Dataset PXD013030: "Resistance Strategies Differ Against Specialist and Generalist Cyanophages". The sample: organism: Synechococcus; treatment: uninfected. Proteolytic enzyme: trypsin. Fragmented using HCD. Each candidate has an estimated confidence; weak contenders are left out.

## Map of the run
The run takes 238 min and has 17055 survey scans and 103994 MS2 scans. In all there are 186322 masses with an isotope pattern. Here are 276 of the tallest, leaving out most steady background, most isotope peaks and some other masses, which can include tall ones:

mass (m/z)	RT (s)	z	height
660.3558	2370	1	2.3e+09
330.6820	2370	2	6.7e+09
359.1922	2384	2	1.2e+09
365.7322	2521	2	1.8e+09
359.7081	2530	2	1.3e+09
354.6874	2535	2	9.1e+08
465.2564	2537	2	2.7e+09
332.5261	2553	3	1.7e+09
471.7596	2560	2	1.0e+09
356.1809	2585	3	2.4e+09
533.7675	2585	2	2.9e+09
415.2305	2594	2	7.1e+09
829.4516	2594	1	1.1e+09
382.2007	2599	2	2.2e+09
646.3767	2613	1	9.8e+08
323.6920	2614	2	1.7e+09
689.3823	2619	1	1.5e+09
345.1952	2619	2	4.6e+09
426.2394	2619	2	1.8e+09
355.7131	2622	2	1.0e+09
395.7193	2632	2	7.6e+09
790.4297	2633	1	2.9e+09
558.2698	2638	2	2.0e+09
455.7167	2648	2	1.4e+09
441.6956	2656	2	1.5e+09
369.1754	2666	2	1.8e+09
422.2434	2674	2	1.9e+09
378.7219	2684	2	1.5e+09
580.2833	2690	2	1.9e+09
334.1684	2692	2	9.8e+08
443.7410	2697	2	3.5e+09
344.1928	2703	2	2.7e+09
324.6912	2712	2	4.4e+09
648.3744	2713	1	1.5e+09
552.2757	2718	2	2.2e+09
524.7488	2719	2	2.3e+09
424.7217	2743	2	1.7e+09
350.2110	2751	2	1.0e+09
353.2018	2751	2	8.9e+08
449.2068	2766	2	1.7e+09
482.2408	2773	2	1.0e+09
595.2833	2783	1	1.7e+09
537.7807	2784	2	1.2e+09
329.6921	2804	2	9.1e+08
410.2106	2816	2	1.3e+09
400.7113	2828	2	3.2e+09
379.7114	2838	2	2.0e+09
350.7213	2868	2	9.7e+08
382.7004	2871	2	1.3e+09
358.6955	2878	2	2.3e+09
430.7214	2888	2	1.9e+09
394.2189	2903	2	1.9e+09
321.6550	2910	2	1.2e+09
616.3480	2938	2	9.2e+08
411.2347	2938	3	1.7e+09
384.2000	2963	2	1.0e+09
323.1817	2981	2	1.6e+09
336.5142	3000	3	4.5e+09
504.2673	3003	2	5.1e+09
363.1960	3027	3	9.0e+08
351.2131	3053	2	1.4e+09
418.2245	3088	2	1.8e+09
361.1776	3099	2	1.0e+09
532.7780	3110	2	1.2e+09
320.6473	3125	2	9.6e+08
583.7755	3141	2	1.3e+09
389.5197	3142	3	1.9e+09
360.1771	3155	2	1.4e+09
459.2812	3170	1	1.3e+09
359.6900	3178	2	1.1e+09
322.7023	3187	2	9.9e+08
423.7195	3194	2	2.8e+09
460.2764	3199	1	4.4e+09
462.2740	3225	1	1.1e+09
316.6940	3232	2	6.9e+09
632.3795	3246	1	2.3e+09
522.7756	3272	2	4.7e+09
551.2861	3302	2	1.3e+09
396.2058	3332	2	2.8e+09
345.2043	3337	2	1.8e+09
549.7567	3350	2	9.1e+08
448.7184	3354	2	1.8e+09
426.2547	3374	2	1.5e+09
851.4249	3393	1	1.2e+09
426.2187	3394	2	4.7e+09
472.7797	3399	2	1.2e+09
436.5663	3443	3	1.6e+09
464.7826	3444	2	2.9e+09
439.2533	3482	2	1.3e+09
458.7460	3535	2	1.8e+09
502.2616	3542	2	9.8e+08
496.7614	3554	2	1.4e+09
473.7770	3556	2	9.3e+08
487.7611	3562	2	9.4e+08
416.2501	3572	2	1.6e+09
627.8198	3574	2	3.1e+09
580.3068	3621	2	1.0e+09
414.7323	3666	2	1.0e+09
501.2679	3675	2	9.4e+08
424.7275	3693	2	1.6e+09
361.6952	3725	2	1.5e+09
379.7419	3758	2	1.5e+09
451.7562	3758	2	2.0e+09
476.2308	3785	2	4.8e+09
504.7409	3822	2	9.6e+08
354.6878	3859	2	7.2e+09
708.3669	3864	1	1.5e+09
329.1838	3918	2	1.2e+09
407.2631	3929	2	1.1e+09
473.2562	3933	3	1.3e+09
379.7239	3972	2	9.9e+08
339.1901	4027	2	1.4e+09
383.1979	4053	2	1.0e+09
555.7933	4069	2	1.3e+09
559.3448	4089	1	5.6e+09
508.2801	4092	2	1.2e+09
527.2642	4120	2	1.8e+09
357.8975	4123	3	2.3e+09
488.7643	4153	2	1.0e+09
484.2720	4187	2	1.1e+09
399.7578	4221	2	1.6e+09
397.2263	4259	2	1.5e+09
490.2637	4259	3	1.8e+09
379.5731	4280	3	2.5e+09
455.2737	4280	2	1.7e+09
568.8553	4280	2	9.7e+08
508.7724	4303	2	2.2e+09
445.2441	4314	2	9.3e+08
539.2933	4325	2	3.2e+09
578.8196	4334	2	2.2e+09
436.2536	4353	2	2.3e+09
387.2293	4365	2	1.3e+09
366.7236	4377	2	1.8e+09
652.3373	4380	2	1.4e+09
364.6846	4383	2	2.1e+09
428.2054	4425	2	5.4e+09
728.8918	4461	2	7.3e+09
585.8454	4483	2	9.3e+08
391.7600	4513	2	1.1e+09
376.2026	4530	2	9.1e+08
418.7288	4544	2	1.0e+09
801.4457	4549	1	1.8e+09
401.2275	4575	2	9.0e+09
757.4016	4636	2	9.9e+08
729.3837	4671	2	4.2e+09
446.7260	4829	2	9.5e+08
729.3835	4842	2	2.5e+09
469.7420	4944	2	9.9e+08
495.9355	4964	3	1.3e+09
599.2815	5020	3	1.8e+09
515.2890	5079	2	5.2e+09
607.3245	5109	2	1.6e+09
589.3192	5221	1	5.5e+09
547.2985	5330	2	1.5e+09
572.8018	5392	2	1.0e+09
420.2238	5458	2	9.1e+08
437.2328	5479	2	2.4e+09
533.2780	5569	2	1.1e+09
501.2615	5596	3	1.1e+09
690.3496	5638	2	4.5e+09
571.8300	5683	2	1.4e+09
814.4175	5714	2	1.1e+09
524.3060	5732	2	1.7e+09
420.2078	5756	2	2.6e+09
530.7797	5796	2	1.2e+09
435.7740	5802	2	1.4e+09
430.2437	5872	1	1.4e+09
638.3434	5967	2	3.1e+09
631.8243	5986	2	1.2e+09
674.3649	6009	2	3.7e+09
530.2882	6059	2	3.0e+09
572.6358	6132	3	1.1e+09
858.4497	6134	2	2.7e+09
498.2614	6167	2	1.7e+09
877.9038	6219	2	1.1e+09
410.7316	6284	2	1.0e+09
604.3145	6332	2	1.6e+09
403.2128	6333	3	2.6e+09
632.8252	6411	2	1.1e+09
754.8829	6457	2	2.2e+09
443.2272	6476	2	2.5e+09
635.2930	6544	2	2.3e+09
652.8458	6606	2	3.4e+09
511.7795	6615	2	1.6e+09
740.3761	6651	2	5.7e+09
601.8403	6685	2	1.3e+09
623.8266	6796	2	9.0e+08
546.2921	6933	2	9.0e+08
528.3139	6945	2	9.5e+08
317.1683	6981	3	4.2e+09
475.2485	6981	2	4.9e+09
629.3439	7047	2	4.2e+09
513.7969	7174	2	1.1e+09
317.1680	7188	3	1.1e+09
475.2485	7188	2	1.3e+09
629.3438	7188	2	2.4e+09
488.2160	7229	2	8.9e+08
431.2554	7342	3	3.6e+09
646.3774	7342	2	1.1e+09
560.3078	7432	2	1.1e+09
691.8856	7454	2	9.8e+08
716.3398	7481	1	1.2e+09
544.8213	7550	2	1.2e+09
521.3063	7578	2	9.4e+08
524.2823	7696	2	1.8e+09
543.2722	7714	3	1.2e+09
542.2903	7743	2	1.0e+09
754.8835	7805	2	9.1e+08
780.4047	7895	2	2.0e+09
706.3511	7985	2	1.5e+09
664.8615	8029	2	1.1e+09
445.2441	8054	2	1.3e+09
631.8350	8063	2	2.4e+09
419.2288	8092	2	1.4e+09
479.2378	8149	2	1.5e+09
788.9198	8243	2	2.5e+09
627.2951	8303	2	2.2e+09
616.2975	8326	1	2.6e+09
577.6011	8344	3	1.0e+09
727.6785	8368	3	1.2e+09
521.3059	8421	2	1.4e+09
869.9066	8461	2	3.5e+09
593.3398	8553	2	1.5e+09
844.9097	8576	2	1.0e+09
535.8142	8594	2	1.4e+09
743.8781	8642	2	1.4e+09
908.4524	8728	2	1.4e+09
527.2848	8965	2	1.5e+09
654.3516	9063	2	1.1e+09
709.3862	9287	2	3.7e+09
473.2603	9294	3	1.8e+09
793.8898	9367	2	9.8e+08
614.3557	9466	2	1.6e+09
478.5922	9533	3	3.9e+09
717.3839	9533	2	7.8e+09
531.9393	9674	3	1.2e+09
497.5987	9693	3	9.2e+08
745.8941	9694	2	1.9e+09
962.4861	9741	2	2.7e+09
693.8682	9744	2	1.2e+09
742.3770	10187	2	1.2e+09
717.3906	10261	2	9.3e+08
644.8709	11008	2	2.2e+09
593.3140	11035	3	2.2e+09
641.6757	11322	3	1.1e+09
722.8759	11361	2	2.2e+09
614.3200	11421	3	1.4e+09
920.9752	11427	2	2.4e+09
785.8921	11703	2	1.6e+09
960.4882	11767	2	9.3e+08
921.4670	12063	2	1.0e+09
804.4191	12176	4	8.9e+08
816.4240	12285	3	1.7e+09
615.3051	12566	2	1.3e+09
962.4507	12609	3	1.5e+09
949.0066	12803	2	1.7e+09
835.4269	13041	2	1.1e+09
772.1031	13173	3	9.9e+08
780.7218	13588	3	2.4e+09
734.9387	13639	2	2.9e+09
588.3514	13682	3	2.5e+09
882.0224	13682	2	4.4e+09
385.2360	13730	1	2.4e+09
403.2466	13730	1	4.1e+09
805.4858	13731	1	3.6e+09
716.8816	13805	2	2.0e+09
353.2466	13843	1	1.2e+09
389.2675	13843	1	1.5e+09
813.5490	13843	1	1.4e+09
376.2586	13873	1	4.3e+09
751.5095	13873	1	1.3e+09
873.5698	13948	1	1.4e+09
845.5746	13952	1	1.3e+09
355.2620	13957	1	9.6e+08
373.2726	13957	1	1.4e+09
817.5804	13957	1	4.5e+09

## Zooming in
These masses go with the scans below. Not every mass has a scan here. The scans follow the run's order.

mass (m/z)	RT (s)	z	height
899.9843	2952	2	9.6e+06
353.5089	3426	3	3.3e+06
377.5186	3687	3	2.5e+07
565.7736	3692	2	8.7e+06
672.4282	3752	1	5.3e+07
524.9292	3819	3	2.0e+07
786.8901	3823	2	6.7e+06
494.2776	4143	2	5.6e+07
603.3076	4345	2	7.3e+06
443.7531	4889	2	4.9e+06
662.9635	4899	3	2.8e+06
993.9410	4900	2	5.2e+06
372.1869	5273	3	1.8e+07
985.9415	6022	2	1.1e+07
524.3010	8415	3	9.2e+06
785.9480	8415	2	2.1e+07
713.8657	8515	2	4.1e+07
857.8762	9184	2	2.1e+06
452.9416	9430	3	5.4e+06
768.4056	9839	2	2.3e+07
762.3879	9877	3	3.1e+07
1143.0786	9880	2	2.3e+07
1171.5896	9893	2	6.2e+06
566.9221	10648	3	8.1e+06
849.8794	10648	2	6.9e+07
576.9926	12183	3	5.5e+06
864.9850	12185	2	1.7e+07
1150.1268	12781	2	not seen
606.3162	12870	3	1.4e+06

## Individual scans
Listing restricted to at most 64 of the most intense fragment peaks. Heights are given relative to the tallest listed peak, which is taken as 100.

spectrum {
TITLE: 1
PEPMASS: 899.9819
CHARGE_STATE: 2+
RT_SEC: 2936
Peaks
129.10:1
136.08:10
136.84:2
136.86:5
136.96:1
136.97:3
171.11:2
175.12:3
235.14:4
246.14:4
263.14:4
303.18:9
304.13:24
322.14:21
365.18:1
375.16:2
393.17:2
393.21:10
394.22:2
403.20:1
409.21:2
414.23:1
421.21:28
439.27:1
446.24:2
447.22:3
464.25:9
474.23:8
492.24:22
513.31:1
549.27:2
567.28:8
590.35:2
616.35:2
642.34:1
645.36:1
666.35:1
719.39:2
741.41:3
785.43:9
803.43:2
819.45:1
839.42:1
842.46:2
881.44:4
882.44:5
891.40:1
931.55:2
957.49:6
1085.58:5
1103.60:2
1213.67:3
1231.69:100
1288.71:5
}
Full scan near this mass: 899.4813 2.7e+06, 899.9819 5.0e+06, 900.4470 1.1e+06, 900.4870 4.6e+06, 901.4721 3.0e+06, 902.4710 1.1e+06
Assignments: none
Suggested sequence: no confident match

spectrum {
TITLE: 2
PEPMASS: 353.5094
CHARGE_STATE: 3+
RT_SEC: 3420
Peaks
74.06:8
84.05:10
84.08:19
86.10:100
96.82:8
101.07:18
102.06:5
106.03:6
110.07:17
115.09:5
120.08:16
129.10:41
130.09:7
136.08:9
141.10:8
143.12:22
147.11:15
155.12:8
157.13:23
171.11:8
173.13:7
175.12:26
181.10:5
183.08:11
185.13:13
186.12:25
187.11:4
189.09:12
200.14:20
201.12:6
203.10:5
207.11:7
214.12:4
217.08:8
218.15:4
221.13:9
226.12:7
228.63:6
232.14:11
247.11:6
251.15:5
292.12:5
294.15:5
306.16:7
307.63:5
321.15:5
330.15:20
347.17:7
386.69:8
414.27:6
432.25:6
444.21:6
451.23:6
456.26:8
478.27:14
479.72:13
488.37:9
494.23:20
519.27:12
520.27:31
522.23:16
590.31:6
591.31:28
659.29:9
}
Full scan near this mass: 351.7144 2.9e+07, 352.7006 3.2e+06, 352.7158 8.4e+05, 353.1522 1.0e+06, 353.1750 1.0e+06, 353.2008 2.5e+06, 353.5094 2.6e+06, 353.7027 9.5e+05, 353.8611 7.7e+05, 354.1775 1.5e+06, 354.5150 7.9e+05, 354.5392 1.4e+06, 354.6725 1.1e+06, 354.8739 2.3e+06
Assignments: y1 +R = 175.12 | y2 +M = 306.16 | y4 +SE = 522.23 | y5 +H = 659.29 | y5^2+ = 330.15 | y6^2+ +L = 386.69 | y7^2+ +D = 444.21 | y8^2+ +A = 479.72 | b2 +VA = 171.11 | y5-H2O^2+ = 321.15 | a2 = 143.12 | p-H2O^3+ = 347.17 | imm(E-H2O) = 84.05 | imm(L/I) = 86.10 | imm(E) = 102.06 | imm(H) = 110.07
Suggested sequence: VADLHSEMR picked at isotope +1
Confidence: firm, 99%
Competing matches: none in contention

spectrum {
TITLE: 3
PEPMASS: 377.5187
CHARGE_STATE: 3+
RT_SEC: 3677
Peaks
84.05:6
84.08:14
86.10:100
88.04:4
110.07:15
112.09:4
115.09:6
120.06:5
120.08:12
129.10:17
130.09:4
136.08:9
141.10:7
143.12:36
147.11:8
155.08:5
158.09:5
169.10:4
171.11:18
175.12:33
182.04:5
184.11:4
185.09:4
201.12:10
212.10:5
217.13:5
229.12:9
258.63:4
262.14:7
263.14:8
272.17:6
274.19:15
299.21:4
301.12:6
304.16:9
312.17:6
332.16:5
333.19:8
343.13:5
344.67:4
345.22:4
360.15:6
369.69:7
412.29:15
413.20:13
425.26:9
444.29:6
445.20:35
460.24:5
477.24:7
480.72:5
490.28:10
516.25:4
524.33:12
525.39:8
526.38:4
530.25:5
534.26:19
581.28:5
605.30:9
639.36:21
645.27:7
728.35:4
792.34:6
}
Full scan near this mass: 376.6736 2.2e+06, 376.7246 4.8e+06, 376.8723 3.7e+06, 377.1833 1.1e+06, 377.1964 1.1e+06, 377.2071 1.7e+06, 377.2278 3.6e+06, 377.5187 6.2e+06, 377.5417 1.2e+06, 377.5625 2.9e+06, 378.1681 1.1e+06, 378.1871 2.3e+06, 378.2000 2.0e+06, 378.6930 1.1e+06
Assignments: y1 +R = 175.12 | y4 +HM(ox)A = 530.25 | y5 +D = 645.27 | y6 +F = 792.34 | y7^2+ +P = 445.20 | y8^2+ +A = 480.72 | b2 +VA = 171.11 | b7^2+ = 369.69 | y1-NH3 = 158.09 | y5-CH4SO = 581.28 | y6-CH4SO = 728.35 | y7-CH4SO^2+ = 413.20 | a2 = 143.12 | int PFD = 360.15 | imm(D) = 88.04 | imm(H) = 110.07 | imm(R-NH3) = 112.09 | imm(F) = 120.08
Suggested sequence: VAAPFDHM(ox)AR
Confidence: good, 95%
Competing matches: none in contention

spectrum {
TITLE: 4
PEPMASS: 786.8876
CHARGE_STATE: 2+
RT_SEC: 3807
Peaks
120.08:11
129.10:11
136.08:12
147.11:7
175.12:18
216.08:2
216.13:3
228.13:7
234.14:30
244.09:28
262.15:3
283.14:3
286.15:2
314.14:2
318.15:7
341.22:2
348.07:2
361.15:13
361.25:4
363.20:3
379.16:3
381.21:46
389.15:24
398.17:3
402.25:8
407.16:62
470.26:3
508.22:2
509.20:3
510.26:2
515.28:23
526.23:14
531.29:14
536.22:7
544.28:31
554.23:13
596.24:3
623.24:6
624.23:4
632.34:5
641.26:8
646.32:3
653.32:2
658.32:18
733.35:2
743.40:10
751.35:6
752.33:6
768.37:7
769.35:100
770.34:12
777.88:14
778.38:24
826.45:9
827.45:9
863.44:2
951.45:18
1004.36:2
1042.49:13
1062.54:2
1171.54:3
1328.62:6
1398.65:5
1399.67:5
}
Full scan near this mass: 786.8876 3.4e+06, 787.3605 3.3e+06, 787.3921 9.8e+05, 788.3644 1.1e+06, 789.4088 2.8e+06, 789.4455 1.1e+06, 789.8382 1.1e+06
Assignments: y1 +R = 175.12 | y3 +VQ = 402.25 | y4 +E = 531.29 | y5 +D = 646.32 | y8^2+ +NIR = 515.28 | b2 +VQ = 228.13 | b9 = 1042.49 | b10 +E = 1171.54 | y2-NH3 = 286.15 | y11-NH3 = 1328.62 | b5-H2O = 526.23 | p-H2O^2+ = 777.88 | p-NH3^2+ = 778.38
Suggested sequence: VQSNDNIRDEVQR
Confidence: firm, 99%
Competing matches: none in contention

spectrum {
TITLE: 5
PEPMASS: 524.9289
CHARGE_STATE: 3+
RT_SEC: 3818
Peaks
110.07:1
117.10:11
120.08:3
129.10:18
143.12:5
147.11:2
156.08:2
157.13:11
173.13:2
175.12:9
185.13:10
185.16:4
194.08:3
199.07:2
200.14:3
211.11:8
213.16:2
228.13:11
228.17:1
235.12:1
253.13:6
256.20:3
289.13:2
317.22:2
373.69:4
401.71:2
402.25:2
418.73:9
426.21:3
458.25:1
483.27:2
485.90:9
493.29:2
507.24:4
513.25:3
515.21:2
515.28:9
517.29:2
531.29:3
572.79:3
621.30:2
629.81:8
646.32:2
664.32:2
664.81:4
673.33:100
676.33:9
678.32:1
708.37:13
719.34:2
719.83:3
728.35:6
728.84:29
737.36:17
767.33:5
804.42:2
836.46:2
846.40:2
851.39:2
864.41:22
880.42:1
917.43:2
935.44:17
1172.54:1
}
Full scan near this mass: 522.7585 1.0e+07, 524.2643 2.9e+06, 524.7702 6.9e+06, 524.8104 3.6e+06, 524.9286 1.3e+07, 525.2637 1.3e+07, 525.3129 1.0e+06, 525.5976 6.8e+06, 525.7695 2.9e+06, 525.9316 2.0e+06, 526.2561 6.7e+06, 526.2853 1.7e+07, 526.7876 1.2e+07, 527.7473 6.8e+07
The same neutral mass as scan 4, in a different charge state and at about the same time. Shared peaks include that scan's b2, y1, y3, y4, y5 and y8^2+.
Assignments: y1 +R = 175.12 | y3 +VQ = 402.25 | y4 +E = 531.29 | y5 +D = 646.32 | y6^2+ +R = 401.71 | y7^2+ +I = 458.25 | y8^2+ +N = 515.28 | y9^2+ +D = 572.79 | y10^2+ +N = 629.81 | y11^2+ +S = 673.33 | y12^2+ +Q = 737.36 | b2 +VQ = 228.13 | y10-NH3^2+ = 621.30 | y11-H2O^2+ = 664.32 | y11-NH3^2+ = 664.81 | y12-H2O^2+ = 728.35 | y12-NH3^2+ = 728.84 | b2-NH3 = 211.11 | a2 = 200.14
Suggested sequence: VQSNDNIRDEVQR
Confidence: firm, 99%
Competing matches: none in contention

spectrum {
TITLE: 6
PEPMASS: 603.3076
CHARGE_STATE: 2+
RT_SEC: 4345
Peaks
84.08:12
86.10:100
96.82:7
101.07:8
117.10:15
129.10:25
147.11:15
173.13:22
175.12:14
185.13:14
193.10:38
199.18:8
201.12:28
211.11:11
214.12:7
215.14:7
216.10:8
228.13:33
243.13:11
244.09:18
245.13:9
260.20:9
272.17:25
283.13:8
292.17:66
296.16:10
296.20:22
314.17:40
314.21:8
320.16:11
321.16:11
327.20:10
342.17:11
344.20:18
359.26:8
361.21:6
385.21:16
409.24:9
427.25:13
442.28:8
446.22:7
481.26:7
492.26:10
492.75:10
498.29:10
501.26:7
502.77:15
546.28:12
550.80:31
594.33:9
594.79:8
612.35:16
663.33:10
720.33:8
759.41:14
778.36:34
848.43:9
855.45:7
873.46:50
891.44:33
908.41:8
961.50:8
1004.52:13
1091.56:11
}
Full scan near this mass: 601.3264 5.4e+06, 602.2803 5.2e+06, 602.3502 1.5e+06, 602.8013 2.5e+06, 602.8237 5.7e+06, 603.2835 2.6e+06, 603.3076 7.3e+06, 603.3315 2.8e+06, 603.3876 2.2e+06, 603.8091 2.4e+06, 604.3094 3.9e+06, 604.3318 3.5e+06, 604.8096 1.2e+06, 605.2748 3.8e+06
Assignments: y1 +K = 147.11 | y6 = 720.33 | y7 +K = 848.43 | y8 +I = 961.50 | y8^2+ = 481.26 | b2 +NE = 244.09 | y1-H2O = 129.10 | a2 = 216.10 | imm(K-NH3) = 84.08 | imm(L/I) = 86.10
Suggested sequence: NEIKDWASNK picked at isotope +1
Confidence: tentative, 45%
Competing matches: none in contention

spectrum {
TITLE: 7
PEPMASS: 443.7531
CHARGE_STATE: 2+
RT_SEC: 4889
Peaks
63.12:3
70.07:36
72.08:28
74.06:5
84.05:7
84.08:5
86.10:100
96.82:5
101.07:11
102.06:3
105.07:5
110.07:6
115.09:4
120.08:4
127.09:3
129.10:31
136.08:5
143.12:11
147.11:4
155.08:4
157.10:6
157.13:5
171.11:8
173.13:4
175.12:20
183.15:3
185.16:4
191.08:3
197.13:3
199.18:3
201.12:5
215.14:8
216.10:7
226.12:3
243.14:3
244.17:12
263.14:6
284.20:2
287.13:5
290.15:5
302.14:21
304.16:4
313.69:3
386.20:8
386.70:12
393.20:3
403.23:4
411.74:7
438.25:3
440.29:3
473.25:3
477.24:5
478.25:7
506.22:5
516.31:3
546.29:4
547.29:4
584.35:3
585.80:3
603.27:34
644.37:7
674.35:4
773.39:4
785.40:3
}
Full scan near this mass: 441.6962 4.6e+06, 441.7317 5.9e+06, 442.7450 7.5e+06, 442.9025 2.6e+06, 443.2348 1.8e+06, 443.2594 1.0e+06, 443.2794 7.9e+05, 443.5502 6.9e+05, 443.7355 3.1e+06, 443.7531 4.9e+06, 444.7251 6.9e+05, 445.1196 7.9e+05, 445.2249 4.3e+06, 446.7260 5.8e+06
Assignments: y1 +R = 175.12 | y2 +D = 290.15 | y3 +I = 403.23 | y4 +L = 516.31 | y5 +Q = 644.37 | b2 +LE = 243.14 | y3-NH3 = 386.20 | y5-H2O^2+ = 313.69 | a2 = 215.14 | imm(E-H2O) = 84.05 | imm(L/I) = 86.10 | imm(Q) = 101.07 | imm(E) = 102.06
Suggested sequence: LEQLIDR
Confidence: good, 95%
Competing matches: none in contention

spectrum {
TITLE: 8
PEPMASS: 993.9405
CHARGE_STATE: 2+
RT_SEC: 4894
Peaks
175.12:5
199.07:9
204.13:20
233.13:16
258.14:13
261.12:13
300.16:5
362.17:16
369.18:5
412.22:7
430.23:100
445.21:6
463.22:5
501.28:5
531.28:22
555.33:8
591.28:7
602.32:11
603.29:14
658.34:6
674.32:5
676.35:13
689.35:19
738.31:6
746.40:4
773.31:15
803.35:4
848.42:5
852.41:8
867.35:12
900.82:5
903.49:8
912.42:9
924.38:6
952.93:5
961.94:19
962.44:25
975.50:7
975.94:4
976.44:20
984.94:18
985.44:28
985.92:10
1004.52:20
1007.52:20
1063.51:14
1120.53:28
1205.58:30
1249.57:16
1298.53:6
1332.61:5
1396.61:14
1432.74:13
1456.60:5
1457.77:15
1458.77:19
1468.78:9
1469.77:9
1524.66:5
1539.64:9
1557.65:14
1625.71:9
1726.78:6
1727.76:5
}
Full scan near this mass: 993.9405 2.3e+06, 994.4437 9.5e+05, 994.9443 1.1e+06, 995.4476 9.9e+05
Assignments: y2 +GK = 204.13 | y4 +PE = 430.23 | y5 +T = 531.28 | y6 +A = 602.32 | y7 +S = 689.35 | y8 +Y = 852.41 | y10 +PN = 1063.51 | y11 +G = 1120.53 | y12 +E = 1249.57 | y13 +M(ox) = 1396.61 | y14 +Q = 1524.66 | y15 +T = 1625.71 | b2 +PY = 261.12 | b3 +T = 362.17 | b4 +T = 463.22 | b5 +Q = 591.28 | b6 +M(ox) = 738.31 | b7 +E = 867.35 | b8 +G = 924.38 | b11 +PNY = 1298.53 | b13 +SA = 1456.60 | b14 +T = 1557.65 | y4-H2O = 412.22 | y13-CH4SO = 1332.61 | b4-H2O = 445.21 | b6-CH4SO = 674.32 | b14-H2O = 1539.64 | a2 = 233.13 | p-CH4SO^2+ = 961.94 | p-H2O^2+ = 984.94 | p-NH3^2+ = 985.44 | p-CH4SO^2+ isotope = 962.44
Suggested sequence: PYTTQM(ox)EGPNYSATPEGK
Confidence: firm, 99%
Competing matches: none in contention

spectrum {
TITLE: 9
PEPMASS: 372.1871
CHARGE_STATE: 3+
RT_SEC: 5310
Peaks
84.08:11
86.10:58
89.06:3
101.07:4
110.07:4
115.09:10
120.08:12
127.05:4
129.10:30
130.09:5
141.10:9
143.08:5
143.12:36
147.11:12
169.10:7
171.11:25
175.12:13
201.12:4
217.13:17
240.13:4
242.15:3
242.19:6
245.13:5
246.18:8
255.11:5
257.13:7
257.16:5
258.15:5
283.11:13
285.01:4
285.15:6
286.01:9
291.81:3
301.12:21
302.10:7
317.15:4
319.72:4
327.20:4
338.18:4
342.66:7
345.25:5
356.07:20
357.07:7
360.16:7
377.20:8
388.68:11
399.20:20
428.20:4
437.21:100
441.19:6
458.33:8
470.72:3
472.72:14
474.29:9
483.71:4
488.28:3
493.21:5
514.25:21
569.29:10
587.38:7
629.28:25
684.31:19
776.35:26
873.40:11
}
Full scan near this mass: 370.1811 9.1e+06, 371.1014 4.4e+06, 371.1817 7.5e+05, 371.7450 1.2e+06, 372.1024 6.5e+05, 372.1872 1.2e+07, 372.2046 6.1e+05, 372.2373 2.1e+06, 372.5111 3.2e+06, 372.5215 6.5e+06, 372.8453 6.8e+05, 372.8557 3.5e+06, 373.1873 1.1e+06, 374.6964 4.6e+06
Against scan 3, the neutral mass is about 15.99 Da lighter. Recurring here: scan 3's b2 and y1. Shifted by that mass, divided by the ion's charge: scan 3's y4 to 514.25, y5 to 629.28, y6 to 776.35, y7^2+ to 437.21, y8^2+ to 472.72.
Assignments: y1 +R = 175.12 | y3 +MA = 377.20 | y4 +H = 514.25 | y5 +D = 629.28 | y6 +F = 776.35 | y6^2+ = 388.68 | y7 +P = 873.40 | y7^2+ = 437.21 | y7^3+ = 291.81 | y8^2+ +A = 472.72 | b2 +VA = 171.11 | b3 +A = 242.15 | b9^2+ = 470.72 | y7-H2O^2+ = 428.20 | a2 = 143.12 | int AA-CO = 115.09 | int AP-CO = 141.10 | int AA = 143.08 | int AP = 169.10 | int PF-CO = 217.13 | int AAP = 240.13 | int PF = 245.13 | int PFD = 360.16 | imm(H) = 110.07 | imm(F) = 120.08
Suggested sequence: VAAPFDHMAR
Confidence: firm, 99%
Competing matches: none in contention

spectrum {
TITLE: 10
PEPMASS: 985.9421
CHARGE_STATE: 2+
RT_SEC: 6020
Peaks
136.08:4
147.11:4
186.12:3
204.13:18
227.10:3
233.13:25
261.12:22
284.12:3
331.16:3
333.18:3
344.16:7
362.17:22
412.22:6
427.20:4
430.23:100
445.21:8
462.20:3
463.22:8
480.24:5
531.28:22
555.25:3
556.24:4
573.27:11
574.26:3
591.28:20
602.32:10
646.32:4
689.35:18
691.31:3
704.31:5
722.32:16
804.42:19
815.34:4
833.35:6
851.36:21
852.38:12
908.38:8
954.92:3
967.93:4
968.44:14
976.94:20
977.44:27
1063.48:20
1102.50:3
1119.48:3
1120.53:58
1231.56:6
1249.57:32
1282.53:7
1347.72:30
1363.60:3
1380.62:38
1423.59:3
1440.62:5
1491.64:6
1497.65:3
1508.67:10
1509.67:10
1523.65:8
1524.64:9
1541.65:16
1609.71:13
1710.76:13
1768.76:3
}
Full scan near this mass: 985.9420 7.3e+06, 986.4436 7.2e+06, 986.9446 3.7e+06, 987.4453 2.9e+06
Compared with scan 8, the neutral mass is about 16.00 Da lighter. Shared peaks include scan 8's b5, y2, y4, y5, y6, y7, y11 and y12. Moved by the same mass: scan 8's b6 to 722.32, b7 to 851.36, b8 to 908.38, b11 to 1282.53, b13 to 1440.62.
Assignments: y1 +K = 147.11 | y2 +G = 204.13 | y3 +E = 333.18 | y4 +P = 430.23 | y5 +T = 531.28 | y6 +A = 602.32 | y7 +S = 689.35 | y11 = 1120.53 | y12 +E = 1249.57 | y13 +M = 1380.62 | y14 +Q = 1508.67 | y15 +T = 1609.71 | y16 +T = 1710.76 | b2 +PY = 261.12 | b3 +T = 362.17 | b4 +T = 463.22 | b5 +Q = 591.28 | b6 +M = 722.32 | b7 +E = 851.36 | b8 +G = 908.38 | b10 +PN = 1119.48 | b11 +Y = 1282.53 | b13 +SA = 1440.62 | b14 +T = 1541.65 | y2-H2O = 186.12 | y4-H2O = 412.22 | y12-H2O = 1231.56 | y14-NH3 = 1491.64 | b3-H2O = 344.16 | b4-H2O = 445.21 | b5-H2O = 573.27 | b6-H2O = 704.31 | b7-H2O = 833.35 | b13-NH3 = 1423.59 | b14-H2O = 1523.65 | b14-NH3 = 1524.64 | a2 = 233.13 | p-H2O^2+ = 976.94 | p-NH3^2+ = 977.44 | int PE = 227.10 | int EGP = 284.12 | int TTQ = 331.16 | int TTQM = 462.20 | imm(Y) = 136.08 | y14 isotope = 1509.67
Suggested sequence: PYTTQMEGPNYSATPEGK
Confidence: firm, 99%
Competing matches: none in contention

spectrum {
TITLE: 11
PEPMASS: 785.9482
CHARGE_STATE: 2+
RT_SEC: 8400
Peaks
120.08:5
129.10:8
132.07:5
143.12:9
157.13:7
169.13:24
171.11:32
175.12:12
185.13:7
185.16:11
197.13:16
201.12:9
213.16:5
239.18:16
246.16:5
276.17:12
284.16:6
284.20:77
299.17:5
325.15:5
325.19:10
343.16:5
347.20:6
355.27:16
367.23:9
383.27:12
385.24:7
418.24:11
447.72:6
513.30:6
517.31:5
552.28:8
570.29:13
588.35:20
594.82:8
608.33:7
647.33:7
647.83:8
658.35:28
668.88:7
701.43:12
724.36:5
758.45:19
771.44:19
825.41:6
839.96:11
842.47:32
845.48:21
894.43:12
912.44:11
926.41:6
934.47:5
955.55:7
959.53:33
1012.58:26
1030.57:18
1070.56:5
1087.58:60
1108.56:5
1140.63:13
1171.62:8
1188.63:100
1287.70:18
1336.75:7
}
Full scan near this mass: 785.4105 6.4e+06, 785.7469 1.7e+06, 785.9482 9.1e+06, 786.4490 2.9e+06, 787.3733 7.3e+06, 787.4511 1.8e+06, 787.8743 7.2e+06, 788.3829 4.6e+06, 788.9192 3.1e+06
Assignments: y1 +R = 175.12 | y2 +A = 246.16 | y3 +T = 347.20 | y4 +A = 418.24 | y6 +GL = 588.35 | y7 +L = 701.43 | y8 +G = 758.45 | y9 +S = 845.48 | y10 +N = 959.53 | y11 +A = 1030.57 | y12 +G = 1087.58 | y13 +T = 1188.63 | y13^2+ = 594.82 | y14 +V = 1287.70 | b2 +VA = 171.11 | b3 +L = 284.20 | b4 +V = 383.27 | y12-NH3 = 1070.56 | y13-NH3 = 1171.62 | a2 = 143.12 | a4 = 355.27 | int AL-CO = 157.13 | int AL = 185.13 | int LV-CO = 185.16 | int VT = 201.12 | int LV = 213.16 | int ALVT = 385.24
Suggested sequence: VALVTGANSGLGLATAR
Confidence: firm, 99%
Competing matches: none in contention

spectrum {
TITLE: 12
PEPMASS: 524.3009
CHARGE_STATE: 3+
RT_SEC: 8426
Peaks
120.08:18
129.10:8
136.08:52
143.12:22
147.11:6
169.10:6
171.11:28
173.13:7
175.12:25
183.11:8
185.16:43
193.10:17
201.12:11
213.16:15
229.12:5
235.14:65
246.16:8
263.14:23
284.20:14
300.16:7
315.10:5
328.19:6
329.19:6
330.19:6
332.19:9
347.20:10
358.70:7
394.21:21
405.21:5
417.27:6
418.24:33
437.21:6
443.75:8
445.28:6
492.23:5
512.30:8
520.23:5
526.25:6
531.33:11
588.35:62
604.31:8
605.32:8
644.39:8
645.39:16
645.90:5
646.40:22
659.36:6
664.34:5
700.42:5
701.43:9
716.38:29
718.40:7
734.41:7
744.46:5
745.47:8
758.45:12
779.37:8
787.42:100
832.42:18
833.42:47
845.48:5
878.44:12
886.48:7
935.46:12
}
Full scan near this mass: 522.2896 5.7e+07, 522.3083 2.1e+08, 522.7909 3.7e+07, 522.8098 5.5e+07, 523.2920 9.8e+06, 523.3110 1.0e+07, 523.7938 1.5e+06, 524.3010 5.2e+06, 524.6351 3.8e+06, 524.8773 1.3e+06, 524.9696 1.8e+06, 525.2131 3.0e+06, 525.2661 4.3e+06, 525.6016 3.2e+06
The same neutral mass as scan 11, at another charge and at about the same time. Shared peaks include that scan's y1, y2, y3, y4, y6, y7, y8 and y9.
Assignments: y1 +R = 175.12 | y2 +A = 246.16 | y3 +T = 347.20 | y4 +A = 418.24 | y5 +L = 531.33 | y6 +G = 588.35 | y7 +L = 701.43 | y8 +G = 758.45 | y9 +S = 845.48 | b2 +VA = 171.11 | b3 +L = 284.20 | y3-H2O = 329.19 | a2 = 143.12
Suggested sequence: VALVTGANSGLGLATAR
Confidence: firm, 99%
Competing matches: none in contention

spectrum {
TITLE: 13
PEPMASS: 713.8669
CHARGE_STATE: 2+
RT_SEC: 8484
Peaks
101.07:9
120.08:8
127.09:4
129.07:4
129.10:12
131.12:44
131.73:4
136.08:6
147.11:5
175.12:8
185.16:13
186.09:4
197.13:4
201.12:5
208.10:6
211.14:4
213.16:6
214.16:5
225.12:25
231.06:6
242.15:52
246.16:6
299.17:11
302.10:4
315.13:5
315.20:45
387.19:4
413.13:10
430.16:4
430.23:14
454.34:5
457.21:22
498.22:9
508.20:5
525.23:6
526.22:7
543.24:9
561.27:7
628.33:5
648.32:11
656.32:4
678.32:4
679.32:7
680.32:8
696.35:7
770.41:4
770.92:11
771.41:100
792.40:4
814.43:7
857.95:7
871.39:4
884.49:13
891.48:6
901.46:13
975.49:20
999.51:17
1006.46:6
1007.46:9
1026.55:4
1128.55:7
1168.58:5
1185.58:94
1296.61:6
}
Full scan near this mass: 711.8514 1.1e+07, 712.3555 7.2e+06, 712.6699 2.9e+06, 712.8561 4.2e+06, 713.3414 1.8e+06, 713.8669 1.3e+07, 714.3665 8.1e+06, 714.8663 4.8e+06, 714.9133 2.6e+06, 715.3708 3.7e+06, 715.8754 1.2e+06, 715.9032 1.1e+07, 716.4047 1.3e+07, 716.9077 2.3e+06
Assignments: y1 +K = 147.11 | y3 +PA = 315.20 | y4 +D = 430.23 | y5 +M = 561.27 | y7 +PL = 771.41 | y8 +I = 884.49 | y9 +D = 999.51 | y10 +E = 1128.55 | y11 +G = 1185.58 | b2 +LQ = 242.15 | b3 +G = 299.17 | b5 +ED = 543.24 | b6 +I = 656.32 | y1-H2O = 129.10 | y2-NH3 = 201.12 | y12-NH3 = 1296.61 | y12-H2O^2+ = 648.32 | b2-NH3 = 225.12 | b5-H2O = 525.23 | b5-NH3 = 526.22 | a2 = 214.16 | a6 = 628.33 | int QG = 186.09 | int IP = 211.14 | int GED = 302.10 | int QGE = 315.13 | int QGED = 430.16 | int PLMD = 457.21 | imm(Q) = 101.07
Suggested sequence: LQGEDIPLMDPAK
Confidence: firm, 99%
Competing matches: none in contention

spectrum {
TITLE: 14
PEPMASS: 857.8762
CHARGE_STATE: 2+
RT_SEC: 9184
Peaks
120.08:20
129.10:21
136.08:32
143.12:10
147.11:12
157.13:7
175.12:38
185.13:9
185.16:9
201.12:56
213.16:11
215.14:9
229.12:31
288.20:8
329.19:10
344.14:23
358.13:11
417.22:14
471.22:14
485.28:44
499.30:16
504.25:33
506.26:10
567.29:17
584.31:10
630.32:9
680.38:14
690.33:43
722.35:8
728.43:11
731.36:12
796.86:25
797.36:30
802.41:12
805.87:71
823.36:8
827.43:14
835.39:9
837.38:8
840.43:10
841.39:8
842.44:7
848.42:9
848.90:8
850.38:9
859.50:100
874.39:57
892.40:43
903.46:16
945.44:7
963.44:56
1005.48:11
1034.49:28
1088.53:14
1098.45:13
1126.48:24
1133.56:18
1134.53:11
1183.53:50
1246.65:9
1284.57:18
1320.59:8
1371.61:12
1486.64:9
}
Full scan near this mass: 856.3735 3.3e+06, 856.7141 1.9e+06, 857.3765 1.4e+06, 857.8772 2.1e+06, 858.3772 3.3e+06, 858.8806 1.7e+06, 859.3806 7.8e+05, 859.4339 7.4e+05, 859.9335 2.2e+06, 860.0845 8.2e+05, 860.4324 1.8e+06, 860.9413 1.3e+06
Assignments: y1 +R = 175.12 | y4 +GNA = 417.22 | y5 +S = 504.25 | y6 +W = 690.33 | y7 +W(ox) = 892.40 | y8 +A = 963.44 | y10 +GY = 1183.53 | y11 +T = 1284.57 | y12 +S = 1371.61 | y13 +D = 1486.64 | b2 +DL = 229.12 | b3 +D = 344.14 | y7-H2O = 874.39 | y8-H2O = 945.44 | a2 = 201.12 | imm(Y) = 136.08
Suggested sequence: DLDSTGYAW(ox)WSGNAR
Confidence: good, 90%
Competing matches: none in contention

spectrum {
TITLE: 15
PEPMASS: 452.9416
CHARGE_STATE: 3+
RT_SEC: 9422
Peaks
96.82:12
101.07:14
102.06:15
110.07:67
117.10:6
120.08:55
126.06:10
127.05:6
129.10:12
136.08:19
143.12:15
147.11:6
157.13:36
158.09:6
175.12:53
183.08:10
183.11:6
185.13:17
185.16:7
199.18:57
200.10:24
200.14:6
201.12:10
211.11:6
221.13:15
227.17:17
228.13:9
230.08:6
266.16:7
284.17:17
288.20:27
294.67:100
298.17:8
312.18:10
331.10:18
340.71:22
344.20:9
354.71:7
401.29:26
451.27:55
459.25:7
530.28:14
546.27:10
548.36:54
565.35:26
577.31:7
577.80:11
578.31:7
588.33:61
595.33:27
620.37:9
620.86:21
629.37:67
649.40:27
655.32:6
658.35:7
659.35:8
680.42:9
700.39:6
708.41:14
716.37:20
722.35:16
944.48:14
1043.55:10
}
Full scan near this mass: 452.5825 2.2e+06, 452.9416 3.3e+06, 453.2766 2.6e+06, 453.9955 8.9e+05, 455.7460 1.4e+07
Assignments: y1 +R = 175.12 | y2 +L = 288.20 | y3 +I = 401.29 | y4 +F = 548.36 | y5 +T = 649.40 | y9^2+ = 565.35 | y10^2+ +Q = 629.37 | b2 +VQ = 228.13 | b5 +RPN = 595.33 | b5^2+ = 298.17 | b6 +L = 708.41 | b6^2+ = 354.71 | y1-NH3 = 158.09 | y10-H2O^2+ = 620.37 | y10-NH3^2+ = 620.86 | b2-NH3 = 211.11 | b5-NH3 = 578.31 | a2 = 200.14 | a6 = 680.42 | imm(Q) = 101.07 | imm(F) = 120.08
Suggested sequence: VQRPNLTFILR
Confidence: firm, 99%
Competing matches: none in contention

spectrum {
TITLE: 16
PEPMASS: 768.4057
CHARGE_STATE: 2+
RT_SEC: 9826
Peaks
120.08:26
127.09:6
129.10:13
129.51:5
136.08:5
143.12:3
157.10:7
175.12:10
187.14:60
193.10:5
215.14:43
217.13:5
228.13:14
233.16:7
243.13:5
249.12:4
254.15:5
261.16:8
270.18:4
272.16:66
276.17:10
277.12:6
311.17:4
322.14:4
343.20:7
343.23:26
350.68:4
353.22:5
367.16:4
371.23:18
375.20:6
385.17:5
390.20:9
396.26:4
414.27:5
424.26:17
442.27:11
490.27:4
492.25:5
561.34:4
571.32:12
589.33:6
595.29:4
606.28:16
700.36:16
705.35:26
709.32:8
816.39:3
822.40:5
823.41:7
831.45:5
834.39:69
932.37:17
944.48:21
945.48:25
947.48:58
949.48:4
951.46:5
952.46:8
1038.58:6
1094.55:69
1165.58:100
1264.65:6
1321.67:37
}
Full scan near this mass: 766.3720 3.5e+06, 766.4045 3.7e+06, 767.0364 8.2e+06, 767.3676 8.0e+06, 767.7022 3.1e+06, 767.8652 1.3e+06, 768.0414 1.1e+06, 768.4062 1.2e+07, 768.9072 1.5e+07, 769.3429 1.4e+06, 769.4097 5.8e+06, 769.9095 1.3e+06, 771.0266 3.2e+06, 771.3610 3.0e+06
Assignments: y1 +R = 175.12 | y2 +T = 276.17 | y5 +NSE = 606.28 | y6 +V = 705.35 | y7 +E = 834.39 | y8 +I = 947.48 | y9 +F = 1094.55 | y10 +A = 1165.58 | y11 +V = 1264.65 | y12 +G = 1321.67 | b2 +TL = 215.14 | b3 +G = 272.16 | b4 +V = 371.23 | b5 +A = 442.27 | b6 +F = 589.33 | b3-H2O = 254.15 | b4-H2O = 353.22 | b5-H2O = 424.26 | b6-H2O = 571.32 | a2 = 187.14 | a4 = 343.23 | a6 = 561.34 | int GV-CO = 129.10 | int GV = 157.10 | int GVA = 228.13 | int FI-CO = 233.16 | int IE = 243.13 | int FI = 261.16 | int LGV = 270.18 | int GVAF = 375.20 | int FIE = 390.20 | imm(F) = 120.08
Suggested sequence: TLGVAFIEVNSETR
Confidence: firm, 99%
Competing matches: none in contention

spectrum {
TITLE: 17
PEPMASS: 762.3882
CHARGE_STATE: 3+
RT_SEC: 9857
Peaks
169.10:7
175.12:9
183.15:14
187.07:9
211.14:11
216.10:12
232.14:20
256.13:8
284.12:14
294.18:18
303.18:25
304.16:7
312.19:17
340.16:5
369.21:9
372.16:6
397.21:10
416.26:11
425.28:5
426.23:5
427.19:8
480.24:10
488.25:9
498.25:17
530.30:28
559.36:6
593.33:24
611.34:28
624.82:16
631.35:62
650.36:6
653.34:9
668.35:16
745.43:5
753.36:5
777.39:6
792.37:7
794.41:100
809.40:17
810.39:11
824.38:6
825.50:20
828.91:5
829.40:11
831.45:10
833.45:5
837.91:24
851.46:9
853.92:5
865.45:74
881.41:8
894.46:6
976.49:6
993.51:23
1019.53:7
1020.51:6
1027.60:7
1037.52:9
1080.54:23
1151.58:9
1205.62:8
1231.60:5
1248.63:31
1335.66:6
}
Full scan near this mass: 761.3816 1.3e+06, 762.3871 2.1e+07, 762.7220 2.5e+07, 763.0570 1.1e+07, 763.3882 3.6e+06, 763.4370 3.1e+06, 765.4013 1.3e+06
Assignments: y1 +R = 175.12 | y2 +G = 232.14 | y3 +A = 303.18 | y4 +I = 416.26 | y5 +N = 530.30 | y6 +T = 631.35 | y7 +Y = 794.41 | y8 +A = 865.45 | y9 +Q = 993.51 | y10 +S = 1080.54 | y11 +A = 1151.58 | y12 +P = 1248.63 | y12^2+ = 624.82 | y13 +S = 1335.66 | y16^2+ +PAN = 809.40 | y17^2+ +G = 837.91 | y18^2+ +L = 894.46 | b2 +GE = 187.07 | b3 +P = 284.12 | b4 +L = 397.21 | b5 +T = 498.25 | b6 +L = 611.34 | b7 +G = 668.35 | b11 = 1037.52 | b13 +PA = 1205.62 | y7-NH3 = 777.39 | y9-H2O^2+ = 488.25 | y12-NH3 = 1231.60 | y17-H2O^2+ = 828.91 | y17-NH3^2+ = 829.40 | b5-H2O = 480.24 | b6-H2O = 593.33 | a3 = 256.13 | a4 = 369.21 | int PA = 169.10 | int PL-CO = 183.15 | int PL = 211.14 | int SQ = 216.10 | int PLT-H2O = 294.18 | int PLT = 312.19 | int GPAN = 340.16 | int PLTL = 425.28
Suggested sequence: GEPLTLGPANSPASQAYTNIAGR
Confidence: firm, 99%
Competing matches: none in contention

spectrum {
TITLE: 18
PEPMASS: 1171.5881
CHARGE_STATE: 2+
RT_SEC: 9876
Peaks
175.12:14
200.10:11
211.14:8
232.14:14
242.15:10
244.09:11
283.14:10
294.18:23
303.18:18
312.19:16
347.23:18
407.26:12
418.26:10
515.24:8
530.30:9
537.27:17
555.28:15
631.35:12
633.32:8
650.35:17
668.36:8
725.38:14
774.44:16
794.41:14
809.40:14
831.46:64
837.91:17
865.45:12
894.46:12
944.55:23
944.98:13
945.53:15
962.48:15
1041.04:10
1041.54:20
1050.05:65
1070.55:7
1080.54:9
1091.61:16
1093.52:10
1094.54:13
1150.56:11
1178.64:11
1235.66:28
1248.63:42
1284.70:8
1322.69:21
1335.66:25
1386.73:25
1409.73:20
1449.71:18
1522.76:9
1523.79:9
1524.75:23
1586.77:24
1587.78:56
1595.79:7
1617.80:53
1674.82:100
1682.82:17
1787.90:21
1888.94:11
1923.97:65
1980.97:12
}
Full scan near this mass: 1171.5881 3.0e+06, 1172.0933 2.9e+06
Assignments: y1 +R = 175.12 | y2 +G = 232.14 | y3 +A = 303.18 | y5 +NI = 530.30 | y6 +T = 631.35 | y7 +Y = 794.41 | y8 +A = 865.45 | y10 +SQ = 1080.54 | y12 +PA = 1248.63 | y13 +S = 1335.66 | y14 +N = 1449.71 | y16 +PA = 1617.80 | y16^2+ = 809.40 | y17 +G = 1674.82 | y17^2+ = 837.91 | y18 +L = 1787.90 | y18^2+ = 894.46 | y19 +T = 1888.94 | y19^2+ = 944.98 | y21^2+ +PL = 1050.05 | b2 +GE(cam) = 244.09 | b5 +PLT = 555.28 | b6 +L = 668.36 | b7 +G = 725.38 | b11 = 1094.54 | y21-H2O^2+ = 1041.04 | y21-NH3^2+ = 1041.54 | b5-H2O = 537.27 | b6-H2O = 650.35 | int QA = 200.10 | int PL = 211.14 | int IAG = 242.15 | int PAN = 283.14 | int PLT-H2O = 294.18 | int PLT = 312.19
Suggested sequence: GE(cam)PLTLGPANSPASQAYTNIAGR
Confidence: tentative, 40%
Competing matches: (cam)-GEPLTLGPANSPASQAYTNIAGR - speculative, 25%
Too few site-determining ions to place the modification firmly.

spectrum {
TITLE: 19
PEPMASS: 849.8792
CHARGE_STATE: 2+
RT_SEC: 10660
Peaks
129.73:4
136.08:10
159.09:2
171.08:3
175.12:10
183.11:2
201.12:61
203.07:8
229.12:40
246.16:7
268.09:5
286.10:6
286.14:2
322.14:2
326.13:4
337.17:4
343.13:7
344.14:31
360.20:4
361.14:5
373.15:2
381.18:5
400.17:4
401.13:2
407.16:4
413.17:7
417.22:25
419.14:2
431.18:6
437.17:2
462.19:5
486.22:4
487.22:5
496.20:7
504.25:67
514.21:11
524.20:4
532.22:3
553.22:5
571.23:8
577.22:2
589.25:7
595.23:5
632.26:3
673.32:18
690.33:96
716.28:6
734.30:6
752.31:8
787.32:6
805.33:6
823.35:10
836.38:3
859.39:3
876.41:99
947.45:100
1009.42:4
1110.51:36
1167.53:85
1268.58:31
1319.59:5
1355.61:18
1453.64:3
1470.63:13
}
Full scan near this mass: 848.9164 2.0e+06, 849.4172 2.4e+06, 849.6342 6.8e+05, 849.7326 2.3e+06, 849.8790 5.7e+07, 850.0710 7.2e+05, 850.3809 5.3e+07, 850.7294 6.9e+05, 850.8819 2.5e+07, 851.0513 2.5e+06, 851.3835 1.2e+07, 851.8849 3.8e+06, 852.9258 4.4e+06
Compared with scan 14, the neutral mass is about 15.99 Da lighter. Shared peaks include scan 14's b2, b3, y1, y4, y5 and y6. Moved by the same mass: that scan's y7 to 876.41, y8 to 947.45, y10 to 1167.53, y11 to 1268.58, y12 to 1355.61.
Assignments: y1 +R = 175.12 | y2 +A = 246.16 | y3 +N = 360.20 | y4 +G = 417.22 | y5 +S = 504.25 | y6 +W = 690.33 | y7 +W = 876.41 | y8 +A = 947.45 | y9 +Y = 1110.51 | y10 +G = 1167.53 | y11 +T = 1268.58 | y12 +S = 1355.61 | y13 +D = 1470.63 | b2 +DL = 229.12 | b3 +D = 344.14 | b4 +S = 431.18 | b5 +T = 532.22 | b6 +G = 589.25 | b7 +Y = 752.31 | b8 +A = 823.35 | b9 +W = 1009.42 | y5-NH3 = 487.22 | y7-NH3 = 859.39 | b3-H2O = 326.13 | b4-H2O = 413.17 | b5-H2O = 514.21 | b6-H2O = 571.23 | b7-H2O = 734.30 | b8-H2O = 805.33 | a2 = 201.12 | int DS = 203.07 | int TGY = 322.14 | int DSTG = 361.14 | imm(Y) = 136.08 | imm(W) = 159.09
Suggested sequence: DLDSTGYAWWSGNAR
Confidence: firm, 99%
Competing matches: none in contention

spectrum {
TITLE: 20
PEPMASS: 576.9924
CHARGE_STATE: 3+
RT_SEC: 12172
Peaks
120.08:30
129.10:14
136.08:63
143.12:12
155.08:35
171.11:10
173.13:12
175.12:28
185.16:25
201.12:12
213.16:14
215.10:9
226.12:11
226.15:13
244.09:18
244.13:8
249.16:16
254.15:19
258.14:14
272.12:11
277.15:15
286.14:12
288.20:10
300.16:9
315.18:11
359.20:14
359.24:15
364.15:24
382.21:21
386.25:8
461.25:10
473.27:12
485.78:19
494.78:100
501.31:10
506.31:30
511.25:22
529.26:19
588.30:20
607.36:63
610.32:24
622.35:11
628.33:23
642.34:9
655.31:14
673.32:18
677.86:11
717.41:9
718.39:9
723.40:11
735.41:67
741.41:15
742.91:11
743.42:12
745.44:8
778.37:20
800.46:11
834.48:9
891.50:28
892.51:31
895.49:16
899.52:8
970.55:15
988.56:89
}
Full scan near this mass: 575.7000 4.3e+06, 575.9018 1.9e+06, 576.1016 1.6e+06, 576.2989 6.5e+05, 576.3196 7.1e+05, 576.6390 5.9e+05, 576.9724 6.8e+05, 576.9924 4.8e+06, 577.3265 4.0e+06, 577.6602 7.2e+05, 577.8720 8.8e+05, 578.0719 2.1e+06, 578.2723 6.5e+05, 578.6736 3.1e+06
Assignments: y1 +R = 175.12 | y2 +L = 288.20 | y3 +A = 359.24 | y4 +F = 506.31 | y5 +T = 607.36 | y6 +Q = 735.41 | y7 +V = 834.48 | y8 +G = 891.50 | y9 +P = 988.56 | y9^2+ = 494.78 | y14^2+ = 743.42 | b3 +VGS = 244.13 | b6 +IGD = 529.26 | b7 +V = 628.33 | b8 +I = 741.41 | b10 +PG = 895.49 | y6-H2O = 717.41 | y6-NH3 = 718.39 | y6-H2O^2+ = 359.20 | y9-H2O = 970.55 | y9-H2O^2+ = 485.78 | b3-H2O = 226.12 | b6-H2O = 511.25 | b7-H2O = 610.32 | b8-H2O = 723.40 | a2 = 129.10 | int IG-CO = 143.12 | int PG = 155.08 | int IG = 171.11 | int SI-CO = 173.13 | int VI-CO = 185.16 | int SI = 201.12 | int VI = 213.16 | int DV = 215.10 | int PGV = 254.15 | int GSI = 258.14 | int GDV = 272.12 | int IGD = 286.14 | int PGVQ = 382.21 | imm(F) = 120.08 | y8 isotope = 892.51
Suggested sequence: VGSIGDVIPGVQTFALR
Confidence: firm, 99%
Competing matches: none in contention

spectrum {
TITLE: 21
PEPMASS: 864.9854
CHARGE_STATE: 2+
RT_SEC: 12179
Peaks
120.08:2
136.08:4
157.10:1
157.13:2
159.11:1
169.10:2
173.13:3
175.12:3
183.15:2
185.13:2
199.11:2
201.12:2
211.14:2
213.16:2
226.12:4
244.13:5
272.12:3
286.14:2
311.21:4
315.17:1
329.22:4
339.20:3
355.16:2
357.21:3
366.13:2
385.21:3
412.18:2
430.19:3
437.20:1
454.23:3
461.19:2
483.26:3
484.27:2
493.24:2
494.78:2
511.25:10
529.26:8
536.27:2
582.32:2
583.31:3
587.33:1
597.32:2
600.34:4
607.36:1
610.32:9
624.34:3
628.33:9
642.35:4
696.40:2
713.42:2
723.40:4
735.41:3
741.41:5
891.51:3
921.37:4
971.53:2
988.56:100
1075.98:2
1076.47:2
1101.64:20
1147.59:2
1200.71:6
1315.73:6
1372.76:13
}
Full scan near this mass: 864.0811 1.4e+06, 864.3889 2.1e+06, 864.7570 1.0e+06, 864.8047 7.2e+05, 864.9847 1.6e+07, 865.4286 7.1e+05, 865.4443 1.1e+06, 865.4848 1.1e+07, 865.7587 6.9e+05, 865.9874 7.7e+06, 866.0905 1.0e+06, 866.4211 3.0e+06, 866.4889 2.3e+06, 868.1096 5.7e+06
Same neutral mass as scan 20, at another charge and at about the same time. Shared peaks include that scan's b7, b8, y1, y5, y6, y8, y9 and y9^2+.
Assignments: y1 +R = 175.12 | y5 = 607.36 | y6 +Q = 735.41 | y8 +GV = 891.51 | y9 +P = 988.56 | y9^2+ = 494.78 | y10 +I = 1101.64 | y11 +V = 1200.71 | y12 +D = 1315.73 | y13 +G = 1372.76 | b2 +VG = 157.10 | b3 +S = 244.13 | b4 +I = 357.21 | b6 +GD = 529.26 | b7 +V = 628.33 | b8 +I = 741.41 | y9-NH3 = 971.53 | b3-H2O = 226.12 | b4-H2O = 339.20 | b6-H2O = 511.25 | b7-H2O = 610.32 | b8-H2O = 723.40 | a4 = 329.22 | a7 = 600.34 | a8 = 713.42 | int AL-CO = 157.13 | int SI-CO = 173.13 | int IP-CO = 183.15 | int AL = 185.13 | int SI = 201.12 | int IP = 211.14 | int VI = 213.16 | int GDV = 272.12 | int IGD = 286.14 | int GSIG = 315.17 | int IGDV = 385.21 | int PGVQT = 483.26 | imm(F) = 120.08
Suggested sequence: VGSIGDVIPGVQTFALR
Confidence: firm, 99%
Competing matches: none in contention

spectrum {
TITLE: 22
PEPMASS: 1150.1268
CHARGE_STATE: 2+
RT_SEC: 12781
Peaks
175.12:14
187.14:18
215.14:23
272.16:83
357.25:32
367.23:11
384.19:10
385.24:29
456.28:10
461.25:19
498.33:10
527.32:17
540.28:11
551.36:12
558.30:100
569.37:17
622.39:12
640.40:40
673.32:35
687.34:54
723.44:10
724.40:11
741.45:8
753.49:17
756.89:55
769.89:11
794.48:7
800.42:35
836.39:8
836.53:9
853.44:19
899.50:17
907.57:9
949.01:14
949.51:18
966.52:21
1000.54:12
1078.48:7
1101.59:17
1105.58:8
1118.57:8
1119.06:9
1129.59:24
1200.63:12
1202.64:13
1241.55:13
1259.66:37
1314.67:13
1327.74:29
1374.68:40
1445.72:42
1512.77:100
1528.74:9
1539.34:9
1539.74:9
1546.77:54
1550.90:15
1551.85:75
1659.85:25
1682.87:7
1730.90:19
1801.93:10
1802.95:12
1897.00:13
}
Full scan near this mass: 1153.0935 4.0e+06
Assignments: y1 +R = 175.12 | y4 +AQS = 461.25 | y5 +P = 558.30 | y6 +E = 687.34 | y7 +I = 800.42 | y8 +V = 899.50 | y9 +T = 1000.54 | y10 +T = 1101.59 | y11 +T = 1202.64 | y12 +G = 1259.66 | y13 +D = 1374.68 | y14 +A = 1445.72 | y15 +T = 1546.77 | y16 +L = 1659.85 | y17 +A = 1730.90 | y18 +A = 1801.93 | b3 +SAL = 272.16 | b4 +L = 385.24 | b5 +L = 498.33 | b6 +A = 569.37 | b7 +A = 640.40 | b8 +L = 753.49 | y19-H2O = 1897.00 | y19-H2O^2+ = 949.01 | b4-H2O = 367.23 | b6-H2O = 551.36 | b7-H2O = 622.39 | b9-H2O = 836.53 | b10-H2O = 907.57 | a4 = 357.25 | int LT-CO = 187.14 | int LT = 215.14 | int PAQS = 384.19 | y19-H2O^2+ isotope = 949.51 | y18 isotope = 1802.95
Suggested sequence: SALLLAALTADGTTTVIEPAQSR
Confidence: firm, 99%
Competing matches: none in contention

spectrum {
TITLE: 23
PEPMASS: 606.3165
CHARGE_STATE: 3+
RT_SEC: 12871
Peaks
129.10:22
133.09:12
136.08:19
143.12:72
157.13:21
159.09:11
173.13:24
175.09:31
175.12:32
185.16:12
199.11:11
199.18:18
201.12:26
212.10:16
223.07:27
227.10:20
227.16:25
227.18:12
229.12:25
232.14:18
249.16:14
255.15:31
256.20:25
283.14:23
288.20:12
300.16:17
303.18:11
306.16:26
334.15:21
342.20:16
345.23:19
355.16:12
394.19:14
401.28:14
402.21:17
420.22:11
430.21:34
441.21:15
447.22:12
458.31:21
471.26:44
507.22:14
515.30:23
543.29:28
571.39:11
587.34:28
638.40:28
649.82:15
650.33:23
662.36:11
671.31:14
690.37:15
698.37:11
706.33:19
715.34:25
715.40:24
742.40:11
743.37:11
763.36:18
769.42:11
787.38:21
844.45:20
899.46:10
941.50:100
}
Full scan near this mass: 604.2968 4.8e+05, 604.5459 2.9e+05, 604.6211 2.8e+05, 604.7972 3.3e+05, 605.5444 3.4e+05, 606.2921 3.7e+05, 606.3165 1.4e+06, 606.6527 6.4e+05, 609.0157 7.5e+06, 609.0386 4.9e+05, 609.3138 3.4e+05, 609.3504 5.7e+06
Assignments: y1 +R = 175.12 | y2 +G = 232.14 | y3 +I = 345.23 | y4 +I = 458.31 | y5 +E = 587.34 | y6 +Q = 715.40 | y7 +E = 844.45 | y8 +P = 941.50 | y8^2+ = 471.26 | y14^2+ = 742.40 | b2 +FW = 334.15 | b7 = 763.36 | y6-NH3 = 698.37 | a2 = 306.16 | int PGG = 212.10 | int PGGA = 283.14 | int PEQ = 355.16 | int PGGAF = 430.21 | int PGGAFL = 543.29 | imm(W) = 159.09
Suggested sequence: FWPGGAFLPEQEIIGR
Confidence: firm, 99%
Competing matches: none in contention

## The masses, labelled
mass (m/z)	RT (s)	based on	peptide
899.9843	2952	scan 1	unknown
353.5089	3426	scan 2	VADLHSEMR picked at isotope +1
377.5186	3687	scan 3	VAAPFDHM(ox)AR
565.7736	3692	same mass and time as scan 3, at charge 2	VAAPFDHM(ox)AR
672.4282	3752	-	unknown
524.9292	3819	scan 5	VQSNDNIRDEVQR
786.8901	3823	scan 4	VQSNDNIRDEVQR
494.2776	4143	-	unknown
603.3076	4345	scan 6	NEIKDWASNK picked at isotope +1 (only a guess)
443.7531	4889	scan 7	LEQLIDR
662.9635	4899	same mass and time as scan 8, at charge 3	PYTTQM(ox)EGPNYSATPEGK
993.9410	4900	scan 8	PYTTQM(ox)EGPNYSATPEGK
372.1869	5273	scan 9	VAAPFDHMAR
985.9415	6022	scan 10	PYTTQMEGPNYSATPEGK
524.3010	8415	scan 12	VALVTGANSGLGLATAR
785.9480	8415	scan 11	VALVTGANSGLGLATAR
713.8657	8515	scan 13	LQGEDIPLMDPAK
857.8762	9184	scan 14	DLDSTGYAW(ox)WSGNAR
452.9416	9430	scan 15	VQRPNLTFILR
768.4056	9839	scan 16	TLGVAFIEVNSETR
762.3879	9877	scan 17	GEPLTLGPANSPASQAYTNIAGR
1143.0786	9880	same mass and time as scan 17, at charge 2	GEPLTLGPANSPASQAYTNIAGR
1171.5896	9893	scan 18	GE(cam)PLTLGPANSPASQAYTNIAGR (only a guess)
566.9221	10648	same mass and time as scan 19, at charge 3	DLDSTGYAWWSGNAR
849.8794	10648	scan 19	DLDSTGYAWWSGNAR
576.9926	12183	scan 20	VGSIGDVIPGVQTFALR
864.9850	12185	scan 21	VGSIGDVIPGVQTFALR
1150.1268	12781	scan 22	SALLLAALTADGTTTVIEPAQSR
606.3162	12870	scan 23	FWPGGAFLPEQEIIGR